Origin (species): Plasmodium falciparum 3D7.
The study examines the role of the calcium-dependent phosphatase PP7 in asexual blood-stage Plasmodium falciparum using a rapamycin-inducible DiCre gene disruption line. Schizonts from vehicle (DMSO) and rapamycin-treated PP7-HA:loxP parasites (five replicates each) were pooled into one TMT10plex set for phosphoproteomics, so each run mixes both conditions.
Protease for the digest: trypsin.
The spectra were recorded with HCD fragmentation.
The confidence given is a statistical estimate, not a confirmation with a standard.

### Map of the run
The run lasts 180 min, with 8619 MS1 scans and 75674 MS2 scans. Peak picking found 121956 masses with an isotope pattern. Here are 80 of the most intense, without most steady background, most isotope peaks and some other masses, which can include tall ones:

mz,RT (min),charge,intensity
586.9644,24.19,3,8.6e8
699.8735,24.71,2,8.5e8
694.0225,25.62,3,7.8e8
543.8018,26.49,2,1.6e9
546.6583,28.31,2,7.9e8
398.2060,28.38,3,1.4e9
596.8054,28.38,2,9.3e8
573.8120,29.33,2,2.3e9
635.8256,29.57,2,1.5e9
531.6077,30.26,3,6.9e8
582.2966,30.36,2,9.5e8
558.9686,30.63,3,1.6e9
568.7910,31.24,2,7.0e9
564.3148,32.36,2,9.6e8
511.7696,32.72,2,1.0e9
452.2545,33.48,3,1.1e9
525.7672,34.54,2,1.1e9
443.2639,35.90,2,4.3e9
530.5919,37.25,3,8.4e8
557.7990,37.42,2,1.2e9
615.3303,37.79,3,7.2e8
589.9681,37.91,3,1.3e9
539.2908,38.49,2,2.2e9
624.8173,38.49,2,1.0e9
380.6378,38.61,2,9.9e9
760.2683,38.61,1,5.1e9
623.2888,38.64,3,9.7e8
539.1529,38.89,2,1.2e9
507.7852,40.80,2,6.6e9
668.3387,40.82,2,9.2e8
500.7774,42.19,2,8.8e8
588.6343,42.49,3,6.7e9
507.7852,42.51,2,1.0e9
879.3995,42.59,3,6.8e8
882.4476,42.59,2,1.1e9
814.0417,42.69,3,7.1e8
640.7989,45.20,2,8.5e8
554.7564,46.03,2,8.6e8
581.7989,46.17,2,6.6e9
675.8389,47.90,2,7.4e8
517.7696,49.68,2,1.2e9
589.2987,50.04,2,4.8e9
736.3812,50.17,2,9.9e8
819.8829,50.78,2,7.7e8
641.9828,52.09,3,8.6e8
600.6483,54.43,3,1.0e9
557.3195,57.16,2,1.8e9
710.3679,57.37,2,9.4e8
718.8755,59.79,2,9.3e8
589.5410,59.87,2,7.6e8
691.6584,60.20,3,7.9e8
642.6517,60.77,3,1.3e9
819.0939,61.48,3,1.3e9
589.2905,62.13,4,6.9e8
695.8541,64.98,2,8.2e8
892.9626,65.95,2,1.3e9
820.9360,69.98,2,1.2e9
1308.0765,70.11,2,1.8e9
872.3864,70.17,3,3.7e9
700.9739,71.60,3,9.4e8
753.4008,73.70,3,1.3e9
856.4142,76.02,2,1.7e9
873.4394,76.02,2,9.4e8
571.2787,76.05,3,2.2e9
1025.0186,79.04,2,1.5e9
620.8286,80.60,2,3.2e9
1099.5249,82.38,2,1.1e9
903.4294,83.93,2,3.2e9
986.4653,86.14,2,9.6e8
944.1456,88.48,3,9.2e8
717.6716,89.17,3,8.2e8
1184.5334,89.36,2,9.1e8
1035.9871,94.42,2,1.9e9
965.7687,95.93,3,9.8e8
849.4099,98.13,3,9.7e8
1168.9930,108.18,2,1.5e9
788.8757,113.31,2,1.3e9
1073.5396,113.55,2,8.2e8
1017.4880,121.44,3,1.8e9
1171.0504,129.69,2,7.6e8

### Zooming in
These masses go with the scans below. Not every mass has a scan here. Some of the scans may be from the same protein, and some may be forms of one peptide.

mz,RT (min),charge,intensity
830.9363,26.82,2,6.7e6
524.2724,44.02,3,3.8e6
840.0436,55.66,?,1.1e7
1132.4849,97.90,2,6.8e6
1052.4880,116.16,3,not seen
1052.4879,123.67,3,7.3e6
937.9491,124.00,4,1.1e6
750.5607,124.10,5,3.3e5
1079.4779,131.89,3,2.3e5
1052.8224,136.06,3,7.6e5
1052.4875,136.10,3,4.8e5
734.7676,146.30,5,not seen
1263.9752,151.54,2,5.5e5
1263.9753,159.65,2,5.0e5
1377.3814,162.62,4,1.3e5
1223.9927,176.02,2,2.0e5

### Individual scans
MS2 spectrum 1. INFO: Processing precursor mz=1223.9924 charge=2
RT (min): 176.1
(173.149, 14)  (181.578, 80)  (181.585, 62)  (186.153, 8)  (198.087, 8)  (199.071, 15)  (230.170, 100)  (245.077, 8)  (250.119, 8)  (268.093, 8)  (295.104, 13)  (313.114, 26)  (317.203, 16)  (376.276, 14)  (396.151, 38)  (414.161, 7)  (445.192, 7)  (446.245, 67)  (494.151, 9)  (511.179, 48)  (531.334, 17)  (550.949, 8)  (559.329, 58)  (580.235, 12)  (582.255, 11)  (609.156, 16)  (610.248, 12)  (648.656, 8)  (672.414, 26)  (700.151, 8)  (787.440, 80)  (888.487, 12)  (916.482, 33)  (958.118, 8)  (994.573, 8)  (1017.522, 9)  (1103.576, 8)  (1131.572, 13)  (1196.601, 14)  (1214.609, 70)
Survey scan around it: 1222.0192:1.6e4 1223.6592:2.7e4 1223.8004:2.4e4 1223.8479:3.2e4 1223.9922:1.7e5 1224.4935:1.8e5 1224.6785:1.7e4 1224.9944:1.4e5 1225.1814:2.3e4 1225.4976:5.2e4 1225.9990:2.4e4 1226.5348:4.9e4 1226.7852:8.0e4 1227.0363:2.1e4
Candidate peptides:
1. [TMT6plex]-SELLDETNT[Phospho]IPTS[Phospho]NT[Phospho]DVE [35%]
2. [TMT6plex]-SELLDETNT[Phospho]IPT[Phospho]SNT[Phospho]DVE [25%]
3. [TMT6plex]-SELLDETNT[Phospho]IPT[Phospho]S[Phospho]NTDVE [15%]
4. [TMT6plex]-SELLDETNTIPT[Phospho]S[Phospho]NT[Phospho]DVE [10%]
Protein: Chromatin assembly factor 1 protein WD40 domain, putative (PF3D7_0110700, Q8I238)
Ions assigned (first sequence): [(230.17, "intact tag"), (245.08, "int(DE)"), (295.10, "int(T[Phospho]I)"), (317.20, "b1+"), (445.19, "y4-H3PO4+"), (446.25, "b2+"), (531.33, "a3+"), (559.33, "b3+"), (672.41, "b4+"), (787.44, "b5+"), (888.49, "a6+"), (916.48, "b6+"), (1017.52, "b7+"), (1103.58, "a8+"), (1131.57, "b8+"), (1214.61, "b9-H3PO4+")]

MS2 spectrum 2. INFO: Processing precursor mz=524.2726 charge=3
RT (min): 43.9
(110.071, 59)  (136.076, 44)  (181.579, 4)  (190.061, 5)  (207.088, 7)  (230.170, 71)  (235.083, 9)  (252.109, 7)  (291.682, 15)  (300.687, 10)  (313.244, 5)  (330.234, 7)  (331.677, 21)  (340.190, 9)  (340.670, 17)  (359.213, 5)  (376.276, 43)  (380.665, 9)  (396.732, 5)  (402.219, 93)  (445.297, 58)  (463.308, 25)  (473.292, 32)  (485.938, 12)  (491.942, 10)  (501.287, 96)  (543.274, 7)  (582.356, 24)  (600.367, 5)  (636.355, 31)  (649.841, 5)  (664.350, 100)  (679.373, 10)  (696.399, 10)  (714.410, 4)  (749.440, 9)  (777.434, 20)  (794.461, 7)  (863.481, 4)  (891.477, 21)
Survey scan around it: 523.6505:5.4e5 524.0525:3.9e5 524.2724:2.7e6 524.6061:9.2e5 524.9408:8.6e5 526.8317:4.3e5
Candidate peptides:
1. [TMT6plex]-GDVYINHS[Phospho]K[TMT6plex] [99%]
Protein: Vesicle transport v-SNARE protein VTI1, putative (PF3D7_1236000, Q8I563)
Ions assigned: [(110.07, "imm H"), (136.08, "imm Y"), (230.17, "intact tag"), (252.11, "int(NH)"), (291.68, "y3-H3PO4++"), (340.67, "y3++"), (376.28, "y1+"), (402.22, "b2+"), (445.30, "y2-H3PO4+"), (473.29, "a3+"), (501.29, "b3+"), (543.27, "y2+"), (582.36, "y3-H3PO4+"), (636.36, "a4+"), (664.35, "b4+"), (696.40, "y4-H3PO4+"), (749.44, "a5+"), (777.43, "b5+"), (863.48, "a6+"), (891.48, "b6+")]

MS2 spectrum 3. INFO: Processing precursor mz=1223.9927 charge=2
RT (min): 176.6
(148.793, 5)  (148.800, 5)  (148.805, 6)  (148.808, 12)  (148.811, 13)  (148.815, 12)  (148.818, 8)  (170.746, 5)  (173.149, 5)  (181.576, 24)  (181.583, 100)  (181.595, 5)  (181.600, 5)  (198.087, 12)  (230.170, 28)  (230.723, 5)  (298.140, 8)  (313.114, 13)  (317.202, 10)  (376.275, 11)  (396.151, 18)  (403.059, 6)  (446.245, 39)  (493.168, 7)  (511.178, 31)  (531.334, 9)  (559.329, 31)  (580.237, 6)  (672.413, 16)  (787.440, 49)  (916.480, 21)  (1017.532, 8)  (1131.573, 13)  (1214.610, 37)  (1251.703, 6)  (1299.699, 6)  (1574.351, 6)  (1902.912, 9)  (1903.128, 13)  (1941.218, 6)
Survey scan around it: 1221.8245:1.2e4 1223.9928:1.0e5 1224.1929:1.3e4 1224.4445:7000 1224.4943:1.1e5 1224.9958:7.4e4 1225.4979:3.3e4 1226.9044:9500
Candidate peptides:
1. [TMT6plex]-SELLDETNT[Phospho]IPTS[Phospho]NT[Phospho]DVE [40%]
2. [TMT6plex]-SELLDETNT[Phospho]IPT[Phospho]SNT[Phospho]DVE [20%]
3. [TMT6plex]-SELLDETNT[Phospho]IPT[Phospho]S[Phospho]NTDVE [20%]
4. [TMT6plex]-SELLDETNTIPT[Phospho]S[Phospho]NT[Phospho]DVE [10%]
Protein: Chromatin assembly factor 1 protein WD40 domain, putative (PF3D7_0110700, Q8I238)
Ions assigned (first sequence): [(230.17, "intact tag"), (317.20, "b1+"), (446.25, "b2+"), (531.33, "a3+"), (559.33, "b3+"), (672.41, "b4+"), (787.44, "b5+"), (916.48, "b6+"), (1017.53, "b7+"), (1131.57, "b8+"), (1214.61, "b9-H3PO4+")]

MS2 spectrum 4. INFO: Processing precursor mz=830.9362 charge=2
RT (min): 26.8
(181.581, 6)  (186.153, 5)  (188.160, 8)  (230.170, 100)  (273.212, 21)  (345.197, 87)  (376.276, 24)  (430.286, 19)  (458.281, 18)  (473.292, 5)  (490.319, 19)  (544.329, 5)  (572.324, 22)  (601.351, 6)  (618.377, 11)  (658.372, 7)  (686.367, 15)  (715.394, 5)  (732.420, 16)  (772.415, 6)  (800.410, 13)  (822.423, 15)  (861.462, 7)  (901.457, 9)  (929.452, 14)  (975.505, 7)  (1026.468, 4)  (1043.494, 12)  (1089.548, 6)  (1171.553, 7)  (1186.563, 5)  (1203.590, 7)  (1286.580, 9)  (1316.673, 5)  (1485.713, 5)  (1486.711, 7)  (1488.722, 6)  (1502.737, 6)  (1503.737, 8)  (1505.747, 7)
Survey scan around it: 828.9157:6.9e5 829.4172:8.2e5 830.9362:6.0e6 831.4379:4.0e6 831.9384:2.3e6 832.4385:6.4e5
Candidate peptides:
1. [TMT6plex]-DINNNENQNK[TMT6plex] [99%]
Protein: Vesicle transport v-SNARE protein VTI1, putative (PF3D7_1236000, Q8I563)
Ions assigned: [(230.17, "intact tag"), (345.20, "b1+"), (376.28, "y1+"), (430.29, "a2+"), (458.28, "b2+"), (473.29, "y2-NH3+"), (490.32, "y2+"), (544.33, "a3+"), (572.32, "b3+"), (601.35, "y3-NH3+"), (618.38, "y3+"), (658.37, "a4+"), (686.37, "b4+"), (715.39, "y4-NH3+"), (732.42, "y4+"), (772.42, "a5+"), (800.41, "b5+"), (822.42, "precursor-NH3++"), (861.46, "y5+"), (901.46, "a6+"), (929.45, "b6+"), (975.51, "y6+"), (1026.47, "b7-NH3+"), (1043.49, "b7+"), (1089.55, "y7+"), (1171.55, "b8+"), (1186.56, "y8-NH3+"), (1203.59, "y8+"), (1316.67, "y9+")]

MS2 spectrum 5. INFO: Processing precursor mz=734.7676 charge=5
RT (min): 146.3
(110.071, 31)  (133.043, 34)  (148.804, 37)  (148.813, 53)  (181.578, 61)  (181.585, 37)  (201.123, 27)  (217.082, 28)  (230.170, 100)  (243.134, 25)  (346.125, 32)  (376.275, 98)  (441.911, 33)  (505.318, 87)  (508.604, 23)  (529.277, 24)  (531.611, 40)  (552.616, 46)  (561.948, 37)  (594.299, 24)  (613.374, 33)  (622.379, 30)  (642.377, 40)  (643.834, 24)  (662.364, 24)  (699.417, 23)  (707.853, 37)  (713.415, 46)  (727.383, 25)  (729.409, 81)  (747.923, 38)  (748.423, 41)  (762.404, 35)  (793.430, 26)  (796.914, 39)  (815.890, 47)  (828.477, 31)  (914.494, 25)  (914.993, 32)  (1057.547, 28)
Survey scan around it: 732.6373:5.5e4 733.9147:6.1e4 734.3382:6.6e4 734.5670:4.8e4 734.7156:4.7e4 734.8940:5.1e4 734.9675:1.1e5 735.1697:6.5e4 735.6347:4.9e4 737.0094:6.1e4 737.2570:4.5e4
Candidate peptides:
1. [TMT6plex]-RK[TMT6plex]S[Phospho]NALDEAC[Carbamidomethyl]LELSEEVENDVSHEK[TMT6plex] at M+1 [99%]
Protein: Chromatin assembly factor 1 protein WD40 domain, putative (PF3D7_0110700, Q8I238)
Ions assigned: [(110.07, "imm H"), (133.04, "imm C(cam)"), (201.12, "int(LS)"), (217.08, "int(SE)"), (230.17, "intact tag"), (243.13, "int(LE)"), (346.13, "int(SEE)"), (376.28, "y1+"), (441.91, "b7+++"), (505.32, "y2+"), (508.60, "b9+++"), (529.28, "y7++"), (561.95, "b10+++"), (613.37, "b7-H3PO4++"), (642.38, "y3+"), (662.36, "b7++"), (707.85, "y10++"), (713.42, "b9-H3PO4++"), (729.41, "y4+"), (762.40, "b9++"), (793.43, "b10-H3PO4++"), (815.89, "y12++"), (828.48, "y5+"), (914.49, "b12-H3PO4++"), (914.99, "b12-H3PO4++ iso1"), (1057.55, "y7+")]

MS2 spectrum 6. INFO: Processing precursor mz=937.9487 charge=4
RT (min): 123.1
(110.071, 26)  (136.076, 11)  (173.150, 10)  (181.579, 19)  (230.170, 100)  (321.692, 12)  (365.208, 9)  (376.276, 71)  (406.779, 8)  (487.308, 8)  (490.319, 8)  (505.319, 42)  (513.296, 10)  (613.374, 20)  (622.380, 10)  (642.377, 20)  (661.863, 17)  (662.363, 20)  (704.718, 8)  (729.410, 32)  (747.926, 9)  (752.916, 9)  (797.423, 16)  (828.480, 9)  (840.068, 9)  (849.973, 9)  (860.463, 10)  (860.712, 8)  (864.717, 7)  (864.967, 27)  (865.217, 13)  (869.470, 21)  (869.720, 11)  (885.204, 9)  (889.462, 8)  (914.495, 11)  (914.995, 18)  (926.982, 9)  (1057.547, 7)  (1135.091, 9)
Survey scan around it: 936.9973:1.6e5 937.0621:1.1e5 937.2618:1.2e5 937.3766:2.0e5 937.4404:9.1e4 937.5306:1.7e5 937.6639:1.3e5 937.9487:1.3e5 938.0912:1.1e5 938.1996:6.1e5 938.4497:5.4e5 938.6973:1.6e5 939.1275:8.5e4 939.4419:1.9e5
Candidate peptides:
1. [TMT6plex]-RK[TMT6plex]S[Phospho]NALDEAC[Carbamidomethyl]LELS[Phospho]EEVENDVSHEK[TMT6plex] [90%]
Protein: Chromatin assembly factor 1 protein WD40 domain, putative (PF3D7_0110700, Q8I238)
Ions assigned: [(110.07, "imm H"), (230.17, "intact tag"), (321.69, "y3++"), (365.21, "y4++"), (376.28, "y1+"), (406.78, "b3-H3PO4++"), (487.31, "y2-H2O+"), (505.32, "y2+"), (613.37, "b7-H3PO4++"), (642.38, "y3+"), (662.36, "b7++"), (729.41, "y4+"), (828.48, "y5+"), (849.97, "b11-H3PO4++"), (914.50, "b12-H3PO4++"), (915.00, "b12-H3PO4++ iso1"), (1057.55, "y7+")]

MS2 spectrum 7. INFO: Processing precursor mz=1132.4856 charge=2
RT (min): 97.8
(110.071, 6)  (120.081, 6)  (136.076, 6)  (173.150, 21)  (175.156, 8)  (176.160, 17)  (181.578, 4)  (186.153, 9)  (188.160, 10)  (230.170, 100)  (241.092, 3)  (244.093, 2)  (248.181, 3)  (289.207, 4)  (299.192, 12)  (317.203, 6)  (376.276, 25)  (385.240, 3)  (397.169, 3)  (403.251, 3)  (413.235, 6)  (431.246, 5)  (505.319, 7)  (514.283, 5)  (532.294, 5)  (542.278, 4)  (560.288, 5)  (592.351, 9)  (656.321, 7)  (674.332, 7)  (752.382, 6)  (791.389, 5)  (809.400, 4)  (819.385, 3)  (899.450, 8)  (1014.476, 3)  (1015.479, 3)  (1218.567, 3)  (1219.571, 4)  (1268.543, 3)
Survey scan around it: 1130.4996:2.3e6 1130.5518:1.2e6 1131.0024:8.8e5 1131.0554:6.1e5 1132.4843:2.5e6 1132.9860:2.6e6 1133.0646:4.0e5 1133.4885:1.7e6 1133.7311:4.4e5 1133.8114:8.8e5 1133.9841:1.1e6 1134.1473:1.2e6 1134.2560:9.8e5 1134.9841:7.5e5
Candidate peptides:
1. [TMT6plex]-SNENY[Phospho]EGFDFC[Carbamidomethyl]SEK[TMT6plex] [55%]
2. [TMT6plex]-S[Phospho]NENYEGFDFC[Carbamidomethyl]SEK[TMT6plex] [45%]
Protein: Chromatin assembly factor 1 protein WD40 domain, putative (PF3D7_0110700, Q8I238)
Ions assigned (first sequence): [(120.08, "imm F"), (136.08, "imm Y"), (230.17, "intact tag"), (289.21, "a1+"), (317.20, "b1+"), (376.28, "y1+"), (403.25, "a2+"), (413.24, "b2-H2O+"), (431.25, "b2+"), (505.32, "y2+"), (532.29, "a3+"), (542.28, "b3-H2O+"), (560.29, "b3+"), (592.35, "y3+"), (656.32, "b4-H2O+"), (674.33, "b4+"), (752.38, "y4+"), (899.45, "y5+"), (1014.48, "y6+"), (1015.48, "y6+ iso1"), (1218.57, "y8+"), (1219.57, "y8+ iso1")]

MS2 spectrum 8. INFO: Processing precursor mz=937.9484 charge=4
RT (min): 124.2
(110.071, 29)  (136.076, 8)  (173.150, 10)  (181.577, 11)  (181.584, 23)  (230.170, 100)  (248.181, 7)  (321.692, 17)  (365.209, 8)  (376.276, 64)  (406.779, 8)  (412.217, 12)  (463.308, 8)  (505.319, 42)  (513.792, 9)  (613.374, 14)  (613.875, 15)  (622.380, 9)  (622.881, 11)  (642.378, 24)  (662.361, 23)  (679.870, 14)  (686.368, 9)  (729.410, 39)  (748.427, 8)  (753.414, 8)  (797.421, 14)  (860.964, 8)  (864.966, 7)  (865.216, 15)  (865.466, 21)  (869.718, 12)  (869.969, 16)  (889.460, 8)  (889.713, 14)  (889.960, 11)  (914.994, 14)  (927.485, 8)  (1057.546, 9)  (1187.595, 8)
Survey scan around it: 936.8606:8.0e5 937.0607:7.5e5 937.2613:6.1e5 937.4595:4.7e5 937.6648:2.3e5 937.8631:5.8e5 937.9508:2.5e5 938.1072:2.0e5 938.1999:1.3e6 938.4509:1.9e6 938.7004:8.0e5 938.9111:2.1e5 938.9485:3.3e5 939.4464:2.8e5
The same precursor as scan 6. The peaks in common include scan 6's b7++, y1+, y2+, y3+, y3++, y4+, y4++ and y7+.
Candidate peptides:
1. [TMT6plex]-RK[TMT6plex]S[Phospho]NALDEAC[Carbamidomethyl]LELS[Phospho]EEVENDVSHEK[TMT6plex] [90%]
Protein: Chromatin assembly factor 1 protein WD40 domain, putative (PF3D7_0110700, Q8I238)
Ions assigned: [(110.07, "imm H"), (230.17, "intact tag"), (321.69, "y3++"), (365.21, "y4++"), (376.28, "y1+"), (406.78, "b3-H3PO4++"), (505.32, "y2+"), (613.37, "b7-H3PO4++"), (613.88, "b7-H3PO4++ iso1"), (642.38, "y3+"), (662.36, "b7++"), (729.41, "y4+"), (889.96, "b11-H2O++"), (1057.55, "y7+")]

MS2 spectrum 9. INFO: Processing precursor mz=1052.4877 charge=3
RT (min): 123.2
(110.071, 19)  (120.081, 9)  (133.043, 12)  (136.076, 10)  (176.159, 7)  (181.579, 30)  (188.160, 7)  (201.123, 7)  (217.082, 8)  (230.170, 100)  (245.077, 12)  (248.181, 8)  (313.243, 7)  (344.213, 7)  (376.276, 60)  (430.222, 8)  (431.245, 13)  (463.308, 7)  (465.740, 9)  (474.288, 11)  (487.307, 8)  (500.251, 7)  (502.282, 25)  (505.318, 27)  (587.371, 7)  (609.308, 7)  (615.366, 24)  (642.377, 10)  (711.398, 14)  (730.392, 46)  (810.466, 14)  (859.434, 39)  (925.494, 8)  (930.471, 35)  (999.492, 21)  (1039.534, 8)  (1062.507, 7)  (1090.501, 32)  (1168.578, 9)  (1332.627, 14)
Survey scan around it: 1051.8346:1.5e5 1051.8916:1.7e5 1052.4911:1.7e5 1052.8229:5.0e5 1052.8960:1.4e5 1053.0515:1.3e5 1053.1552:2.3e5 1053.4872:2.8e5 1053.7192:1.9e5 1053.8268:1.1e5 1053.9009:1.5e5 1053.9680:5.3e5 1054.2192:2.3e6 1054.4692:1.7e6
Against scan 8, this peptide measures about 593.32 Da lighter. The peaks in common include scan 8's y1+, y2+ and y3+.
Candidate peptides:
1. [TMT6plex]-SNALDEAC[Carbamidomethyl]LELSEEVENDVS[Phospho]HEK[TMT6plex] [99%]
Protein: Chromatin assembly factor 1 protein WD40 domain, putative (PF3D7_0110700, Q8I238)
Ions assigned: [(110.07, "imm H"), (133.04, "imm C(cam)"), (201.12, "int(LS)"), (217.08, "int(SE)"), (230.17, "intact tag"), (245.08, "int(DE)"), (376.28, "y1+"), (431.25, "b2+"), (474.29, "a3+"), (487.31, "y2-H2O+"), (502.28, "b3+"), (505.32, "y2+"), (587.37, "a4+"), (615.37, "b4+"), (642.38, "y3+"), (711.40, "y4-H3PO4+"), (730.39, "b5+"), (810.47, "y5-H3PO4+"), (859.43, "b6+"), (925.49, "y6-H3PO4+"), (930.47, "b7+"), (1039.53, "y7-H3PO4+"), (1062.51, "a8+"), (1090.50, "b8+"), (1168.58, "y8-H3PO4+"), (1332.63, "b10+")]

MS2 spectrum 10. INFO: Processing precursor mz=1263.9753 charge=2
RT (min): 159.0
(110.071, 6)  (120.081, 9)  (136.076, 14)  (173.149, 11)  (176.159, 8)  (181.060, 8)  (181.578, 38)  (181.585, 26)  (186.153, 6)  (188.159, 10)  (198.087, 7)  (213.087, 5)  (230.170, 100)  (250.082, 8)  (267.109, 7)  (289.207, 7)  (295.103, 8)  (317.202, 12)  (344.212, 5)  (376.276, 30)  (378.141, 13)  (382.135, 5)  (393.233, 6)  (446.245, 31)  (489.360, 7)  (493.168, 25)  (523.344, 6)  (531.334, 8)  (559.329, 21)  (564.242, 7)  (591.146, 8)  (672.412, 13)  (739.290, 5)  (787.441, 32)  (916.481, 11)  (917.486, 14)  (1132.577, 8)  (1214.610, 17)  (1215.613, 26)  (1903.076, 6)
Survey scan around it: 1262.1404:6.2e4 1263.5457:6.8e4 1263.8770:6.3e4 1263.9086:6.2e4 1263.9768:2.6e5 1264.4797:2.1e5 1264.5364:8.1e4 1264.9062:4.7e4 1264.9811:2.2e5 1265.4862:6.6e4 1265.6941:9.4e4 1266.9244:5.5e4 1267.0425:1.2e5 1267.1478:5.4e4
Candidate peptides:
1. [TMT6plex]-SELLDET[Phospho]NTIPT[Phospho]S[Phospho]NT[Phospho]DVE [60%]
2. [TMT6plex]-SELLDETNT[Phospho]IPT[Phospho]S[Phospho]NT[Phospho]DVE [20%]
3. another sequence or form [20%]
Protein: Chromatin assembly factor 1 protein WD40 domain, putative (PF3D7_0110700, Q8I238), if the peptide is right
Ions assigned (first sequence): [(230.17, "intact tag"), (289.21, "a1+"), (317.20, "b1+"), (446.25, "b2+"), (531.33, "a3+"), (559.33, "b3+"), (672.41, "b4+"), (787.44, "b5+"), (916.48, "b6+"), (1214.61, "b9-H3PO4+")]

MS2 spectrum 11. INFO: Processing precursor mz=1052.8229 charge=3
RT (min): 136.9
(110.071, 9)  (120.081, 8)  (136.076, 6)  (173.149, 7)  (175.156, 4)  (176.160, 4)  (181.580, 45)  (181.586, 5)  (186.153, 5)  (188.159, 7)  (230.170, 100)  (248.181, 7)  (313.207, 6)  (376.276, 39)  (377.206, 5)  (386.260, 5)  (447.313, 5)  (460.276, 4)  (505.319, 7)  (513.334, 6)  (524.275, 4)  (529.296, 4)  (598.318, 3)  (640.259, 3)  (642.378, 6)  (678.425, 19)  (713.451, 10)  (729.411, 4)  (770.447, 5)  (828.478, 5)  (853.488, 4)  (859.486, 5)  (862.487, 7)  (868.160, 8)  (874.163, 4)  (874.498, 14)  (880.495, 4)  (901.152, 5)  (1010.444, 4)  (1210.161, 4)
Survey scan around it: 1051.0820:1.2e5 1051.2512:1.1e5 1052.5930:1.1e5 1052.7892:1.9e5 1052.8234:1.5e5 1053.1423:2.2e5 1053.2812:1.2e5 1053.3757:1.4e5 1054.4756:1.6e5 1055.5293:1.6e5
Candidate peptides:
1. [TMT6plex]-S[Phospho]NALDEAC[Carbamidomethyl]LELSEEVENDVSHEK[TMT6plex] at M+1 [80%]
2. [TMT6plex]-SNALDEAC[Carbamidomethyl]LELS[Phospho]EEVENDVSHEK[TMT6plex] at M+1 [10%]
Protein: Chromatin assembly factor 1 protein WD40 domain, putative (PF3D7_0110700, Q8I238)
Ions assigned (first sequence): [(110.07, "imm H"), (230.17, "intact tag"), (376.28, "y1+"), (505.32, "y2+"), (642.38, "y3+"), (729.41, "y4+"), (828.48, "y5+"), (1010.44, "b7+")]

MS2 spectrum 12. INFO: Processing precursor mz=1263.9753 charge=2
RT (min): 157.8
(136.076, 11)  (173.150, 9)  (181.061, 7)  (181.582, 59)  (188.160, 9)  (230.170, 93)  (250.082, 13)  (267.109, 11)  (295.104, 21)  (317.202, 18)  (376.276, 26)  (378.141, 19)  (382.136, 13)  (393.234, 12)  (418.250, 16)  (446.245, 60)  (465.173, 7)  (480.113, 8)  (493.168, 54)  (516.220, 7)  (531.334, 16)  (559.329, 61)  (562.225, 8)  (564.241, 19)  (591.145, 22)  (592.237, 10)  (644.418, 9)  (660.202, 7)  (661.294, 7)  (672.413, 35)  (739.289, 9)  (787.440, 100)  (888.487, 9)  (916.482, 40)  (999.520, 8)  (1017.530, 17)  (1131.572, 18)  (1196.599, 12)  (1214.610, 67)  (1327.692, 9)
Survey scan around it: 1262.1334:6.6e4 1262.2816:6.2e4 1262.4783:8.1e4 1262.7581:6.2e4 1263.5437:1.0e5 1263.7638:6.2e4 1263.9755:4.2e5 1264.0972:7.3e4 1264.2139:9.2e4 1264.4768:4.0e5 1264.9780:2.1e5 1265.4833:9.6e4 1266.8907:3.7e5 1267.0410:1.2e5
Candidate peptides:
1. [TMT6plex]-SELLDETNT[Phospho]IPT[Phospho]S[Phospho]NT[Phospho]DVE [90%]
Protein: Chromatin assembly factor 1 protein WD40 domain, putative (PF3D7_0110700, Q8I238)
Ions assigned: [(230.17, "intact tag"), (267.11, "int(T[Phospho]I-CO)"), (295.10, "int(T[Phospho]I)"), (317.20, "b1+"), (418.25, "a2+"), (446.25, "b2+"), (531.33, "a3+"), (559.33, "b3+"), (644.42, "a4+"), (672.41, "b4+"), (787.44, "b5+"), (888.49, "a6+"), (916.48, "b6+"), (999.52, "b7-H2O+"), (1017.53, "b7+"), (1131.57, "b8+"), (1214.61, "b9-H3PO4+"), (1327.69, "b10-H3PO4+")]

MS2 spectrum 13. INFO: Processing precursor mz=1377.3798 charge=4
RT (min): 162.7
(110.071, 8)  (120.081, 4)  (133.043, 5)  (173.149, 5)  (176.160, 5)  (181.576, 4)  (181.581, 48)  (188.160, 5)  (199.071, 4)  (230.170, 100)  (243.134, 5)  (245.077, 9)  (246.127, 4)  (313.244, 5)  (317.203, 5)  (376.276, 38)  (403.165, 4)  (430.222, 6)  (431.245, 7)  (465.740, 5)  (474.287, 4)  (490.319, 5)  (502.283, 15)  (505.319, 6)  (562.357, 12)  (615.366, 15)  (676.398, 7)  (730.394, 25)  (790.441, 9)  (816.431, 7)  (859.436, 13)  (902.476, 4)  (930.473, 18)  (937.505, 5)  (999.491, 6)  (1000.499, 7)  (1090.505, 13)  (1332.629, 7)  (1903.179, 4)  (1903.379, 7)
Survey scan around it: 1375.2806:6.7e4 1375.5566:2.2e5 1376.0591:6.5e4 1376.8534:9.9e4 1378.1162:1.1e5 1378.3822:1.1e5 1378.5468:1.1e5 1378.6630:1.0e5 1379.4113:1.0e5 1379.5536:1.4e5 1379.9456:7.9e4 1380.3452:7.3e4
Candidate peptides:
1. [TMT6plex]-SNALDEAC[Carbamidomethyl]LELS[Phospho]EEVENDVSHEK[TMT6plex]IDEDEEEDVETQFNNWK[TMT6plex] at M+1 [35%]
2. [TMT6plex]-SNALDEAC[Carbamidomethyl]LELSEEVENDVS[Phospho]HEK[TMT6plex]IDEDEEEDVETQFNNWK[TMT6plex] at M+1 [30%]
3. [TMT6plex]-SNALDEAC[Carbamidomethyl]LELSEEVENDVSHEK[TMT6plex]IDEDEEEDVET[Phospho]QFNNWK[TMT6plex] at M+1 [20%]
Protein: Chromatin assembly factor 1 protein WD40 domain, putative (PF3D7_0110700, Q8I238)
Ions assigned (first sequence): [(110.07, "imm H"), (120.08, "imm F"), (133.04, "imm C(cam)"), (230.17, "intact tag"), (243.13, "int(LE)"), (245.08, "int(DE)"), (317.20, "b1+"), (376.28, "y1+"), (403.17, "int(C[Carbamidomethyl]LE)"), (431.25, "b2+"), (474.29, "a3+"), (502.28, "b3+"), (562.36, "y2+"), (615.37, "b4+"), (676.40, "y3+"), (730.39, "b5+"), (790.44, "y4+"), (859.44, "b6+"), (902.48, "a7+"), (930.47, "b7+"), (937.51, "y5+"), (1090.51, "b8+"), (1332.63, "b10+")]

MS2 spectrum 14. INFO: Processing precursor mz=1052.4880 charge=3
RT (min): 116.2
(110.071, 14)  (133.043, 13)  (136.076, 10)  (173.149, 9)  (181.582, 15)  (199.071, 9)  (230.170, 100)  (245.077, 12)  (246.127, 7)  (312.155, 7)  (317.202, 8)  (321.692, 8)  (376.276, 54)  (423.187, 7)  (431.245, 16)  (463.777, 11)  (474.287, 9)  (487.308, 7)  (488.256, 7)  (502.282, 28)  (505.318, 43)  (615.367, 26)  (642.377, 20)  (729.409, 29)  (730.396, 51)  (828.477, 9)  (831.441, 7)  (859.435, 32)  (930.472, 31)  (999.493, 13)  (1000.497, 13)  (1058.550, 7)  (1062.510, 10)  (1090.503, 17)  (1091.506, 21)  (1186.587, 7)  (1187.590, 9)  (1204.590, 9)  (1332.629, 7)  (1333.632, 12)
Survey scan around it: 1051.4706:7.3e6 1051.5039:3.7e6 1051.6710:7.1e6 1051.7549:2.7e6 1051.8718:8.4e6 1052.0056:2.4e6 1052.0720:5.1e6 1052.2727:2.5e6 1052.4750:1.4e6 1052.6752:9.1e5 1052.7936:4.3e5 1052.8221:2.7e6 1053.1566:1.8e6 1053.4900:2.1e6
The same precursor as scan 9, but 7 min earlier. A modification may sit on another residue here, which would move the fragments between the two sites. Recurring here: scan 9's b5+, b6+, b7+, b8+, b10+, y1+, y2+ and y3+.
Candidate peptides:
1. [TMT6plex]-SNALDEAC[Carbamidomethyl]LELS[Phospho]EEVENDVSHEK[TMT6plex] [99%]
Protein: Chromatin assembly factor 1 protein WD40 domain, putative (PF3D7_0110700, Q8I238)
Ions assigned: [(110.07, "imm H"), (133.04, "imm C(cam)"), (230.17, "intact tag"), (245.08, "int(DE)"), (317.20, "b1+"), (321.69, "y3++"), (376.28, "y1+"), (431.25, "b2+"), (474.29, "a3+"), (487.31, "y2-H2O+"), (502.28, "b3+"), (505.32, "y2+"), (615.37, "b4+"), (642.38, "y3+"), (729.41, "y4+"), (730.40, "b5+"), (828.48, "y5+"), (831.44, "a6+"), (859.44, "b6+"), (930.47, "b7+"), (1062.51, "a8+"), (1090.50, "b8+"), (1091.51, "b8+ iso1"), (1186.59, "y8+"), (1187.59, "y8+ iso1"), (1332.63, "b10+")]

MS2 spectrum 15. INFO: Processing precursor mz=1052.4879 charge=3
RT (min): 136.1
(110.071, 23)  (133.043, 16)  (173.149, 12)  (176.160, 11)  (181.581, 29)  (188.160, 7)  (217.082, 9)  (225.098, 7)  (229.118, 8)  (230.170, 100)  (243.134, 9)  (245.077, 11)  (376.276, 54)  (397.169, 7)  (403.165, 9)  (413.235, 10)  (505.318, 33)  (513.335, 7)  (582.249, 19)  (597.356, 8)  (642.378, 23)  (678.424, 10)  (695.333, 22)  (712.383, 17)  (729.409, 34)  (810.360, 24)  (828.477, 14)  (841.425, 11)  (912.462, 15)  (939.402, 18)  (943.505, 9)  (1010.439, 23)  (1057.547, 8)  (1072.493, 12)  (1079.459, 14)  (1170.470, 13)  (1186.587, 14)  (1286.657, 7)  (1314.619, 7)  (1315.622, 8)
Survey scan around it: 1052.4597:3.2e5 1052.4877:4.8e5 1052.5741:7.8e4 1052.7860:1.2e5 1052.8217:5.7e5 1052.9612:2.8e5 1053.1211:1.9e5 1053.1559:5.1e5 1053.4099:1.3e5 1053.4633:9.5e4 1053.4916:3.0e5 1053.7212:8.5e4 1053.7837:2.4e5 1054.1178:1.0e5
The same precursor as scan 14, but 20 min later. A modification may sit on another residue here, which would move the fragments between the two sites. The peaks in common include scan 14's y1+, y2+, y3+, y4+, y5+ and y8+.
Candidate peptides:
1. [TMT6plex]-S[Phospho]NALDEAC[Carbamidomethyl]LELSEEVENDVSHEK[TMT6plex] [99%]
Protein: Chromatin assembly factor 1 protein WD40 domain, putative (PF3D7_0110700, Q8I238)
Ions assigned: [(110.07, "imm H"), (133.04, "imm C(cam)"), (217.08, "int(SE)"), (225.10, "int(SH)"), (229.12, "int(LD)"), (230.17, "intact tag"), (243.13, "int(LE)"), (245.08, "int(DE)"), (376.28, "y1+"), (397.17, "b1+"), (403.17, "int(C[Carbamidomethyl]LE)"), (413.24, "b2-H3PO4+"), (505.32, "y2+"), (582.25, "b3+"), (597.36, "b4-H3PO4+"), (642.38, "y3+"), (695.33, "b4+"), (712.38, "b5-H3PO4+"), (729.41, "y4+"), (810.36, "b5+"), (828.48, "y5+"), (841.43, "b6-H3PO4+"), (912.46, "b7-H3PO4+"), (939.40, "b6+"), (943.51, "y6+"), (1010.44, "b7+"), (1057.55, "y7+"), (1072.49, "b8-H3PO4+"), (1170.47, "b8+"), (1186.59, "y8+"), (1314.62, "b10-H3PO4+"), (1315.62, "b10-H3PO4+ iso1")]

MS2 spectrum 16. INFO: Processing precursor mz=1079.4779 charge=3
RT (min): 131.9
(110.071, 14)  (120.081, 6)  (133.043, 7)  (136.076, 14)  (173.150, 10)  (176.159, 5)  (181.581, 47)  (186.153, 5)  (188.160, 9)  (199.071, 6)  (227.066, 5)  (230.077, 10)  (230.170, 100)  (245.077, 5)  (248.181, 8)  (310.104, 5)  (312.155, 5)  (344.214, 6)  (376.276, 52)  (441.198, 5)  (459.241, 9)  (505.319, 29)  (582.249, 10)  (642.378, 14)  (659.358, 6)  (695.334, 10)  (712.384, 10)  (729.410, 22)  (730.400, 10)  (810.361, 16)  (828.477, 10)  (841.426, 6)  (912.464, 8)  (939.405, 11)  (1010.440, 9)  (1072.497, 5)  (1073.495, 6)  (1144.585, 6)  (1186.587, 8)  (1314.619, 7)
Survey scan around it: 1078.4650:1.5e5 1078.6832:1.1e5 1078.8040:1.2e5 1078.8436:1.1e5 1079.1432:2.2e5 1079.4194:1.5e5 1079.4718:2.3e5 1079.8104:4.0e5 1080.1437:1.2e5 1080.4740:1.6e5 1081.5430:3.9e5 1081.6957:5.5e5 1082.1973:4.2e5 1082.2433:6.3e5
Candidate peptides:
1. [TMT6plex]-S[Phospho]NALDEAC[Carbamidomethyl]LELS[Phospho]EEVENDVSHEK[TMT6plex] at M+1 [99%]
Protein: Chromatin assembly factor 1 protein WD40 domain, putative (PF3D7_0110700, Q8I238)
Ions assigned: [(110.07, "imm H"), (133.04, "imm C(cam)"), (227.07, "int(DE-H2O)"), (230.08, "int(ND)"), (230.17, "intact tag"), (245.08, "int(DE)"), (376.28, "y1+"), (505.32, "y2+"), (582.25, "b3+"), (642.38, "y3+"), (695.33, "b4+"), (712.38, "b5-H3PO4+"), (729.41, "y4+"), (810.36, "b5+"), (828.48, "y5+"), (841.43, "b6-H3PO4+"), (912.46, "b7-H3PO4+"), (939.41, "b6+"), (1010.44, "b7+"), (1072.50, "b8-H3PO4+"), (1073.50, "b8-H3PO4+ iso1"), (1186.59, "y8+"), (1314.62, "b10-H3PO4+")]

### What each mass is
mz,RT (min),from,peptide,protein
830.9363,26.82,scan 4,[TMT6plex]-DINNNENQNK[TMT6plex],"Vesicle transport v-SNARE protein VTI1, putative (Q8I563)"
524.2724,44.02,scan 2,[TMT6plex]-GDVYINHS[Phospho]K[TMT6plex],"Vesicle transport v-SNARE protein VTI1, putative (Q8I563)"
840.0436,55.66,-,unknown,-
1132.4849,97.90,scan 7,[TMT6plex]-SNENY[Phospho]EGFDFC[Carbamidomethyl]SEK[TMT6plex] (site uncertain),"Chromatin assembly factor 1 protein WD40 domain, putative (Q8I238)"
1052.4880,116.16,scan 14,[TMT6plex]-SNALDEAC[Carbamidomethyl]LELS[Phospho]EEVENDVSHEK[TMT6plex],"Chromatin assembly factor 1 protein WD40 domain, putative (Q8I238)"
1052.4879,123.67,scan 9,[TMT6plex]-SNALDEAC[Carbamidomethyl]LELSEEVENDVS[Phospho]HEK[TMT6plex],"Chromatin assembly factor 1 protein WD40 domain, putative (Q8I238)"
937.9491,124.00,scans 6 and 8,[TMT6plex]-RK[TMT6plex]S[Phospho]NALDEAC[Carbamidomethyl]LELS[Phospho]EEVENDVSHEK[TMT6plex],"Chromatin assembly factor 1 protein WD40 domain, putative (Q8I238)"
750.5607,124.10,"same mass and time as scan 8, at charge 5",[TMT6plex]-RK[TMT6plex]S[Phospho]NALDEAC[Carbamidomethyl]LELS[Phospho]EEVENDVSHEK[TMT6plex],"Chromatin assembly factor 1 protein WD40 domain, putative (Q8I238)"
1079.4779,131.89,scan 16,[TMT6plex]-S[Phospho]NALDEAC[Carbamidomethyl]LELS[Phospho]EEVENDVSHEK[TMT6plex] at M+1,"Chromatin assembly factor 1 protein WD40 domain, putative (Q8I238)"
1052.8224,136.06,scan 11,[TMT6plex]-S[Phospho]NALDEAC[Carbamidomethyl]LELSEEVENDVSHEK[TMT6plex] at M+1 (site uncertain),"Chromatin assembly factor 1 protein WD40 domain, putative (Q8I238)"
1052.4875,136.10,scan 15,[TMT6plex]-S[Phospho]NALDEAC[Carbamidomethyl]LELSEEVENDVSHEK[TMT6plex],"Chromatin assembly factor 1 protein WD40 domain, putative (Q8I238)"
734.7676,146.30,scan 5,[TMT6plex]-RK[TMT6plex]S[Phospho]NALDEAC[Carbamidomethyl]LELSEEVENDVSHEK[TMT6plex] at M+1,"Chromatin assembly factor 1 protein WD40 domain, putative (Q8I238)"
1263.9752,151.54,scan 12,[TMT6plex]-SELLDETNT[Phospho]IPT[Phospho]S[Phospho]NT[Phospho]DVE,"Chromatin assembly factor 1 protein WD40 domain, putative (Q8I238)"
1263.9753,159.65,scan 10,[TMT6plex]-SELLDET[Phospho]NTIPT[Phospho]S[Phospho]NT[Phospho]DVE (uncertain),"Chromatin assembly factor 1 protein WD40 domain, putative (Q8I238), if the peptide is right"
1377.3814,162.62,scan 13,[TMT6plex]-SNALDEAC[Carbamidomethyl]LELS[Phospho]EEVENDVSHEK[TMT6plex]IDEDEEEDVETQFNNWK[TMT6plex] at M+1 (site uncertain),"Chromatin assembly factor 1 protein WD40 domain, putative (Q8I238)"
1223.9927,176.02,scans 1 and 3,[TMT6plex]-SELLDETNT[Phospho]IPTS[Phospho]NT[Phospho]DVE (site uncertain),"Chromatin assembly factor 1 protein WD40 domain, putative (Q8I238)"

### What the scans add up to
- Scans 1, 3, 5, 6, 7, 8, 9, 11, 12, 13, 14, 15 and 16: 5 peptides of Chromatin assembly factor 1 protein WD40 domain, putative (PF3D7_0110700, Q8I238). These scans cover residues 10-51, 127-140 and 429-446 of its 446 residues. Scan 10 may belong here too.
- Scans 2 and 4: 2 peptides of Vesicle transport v-SNARE protein VTI1, putative (PF3D7_1236000, Q8I563). These scans cover residues 130-138 and 287-296 of its 410 residues.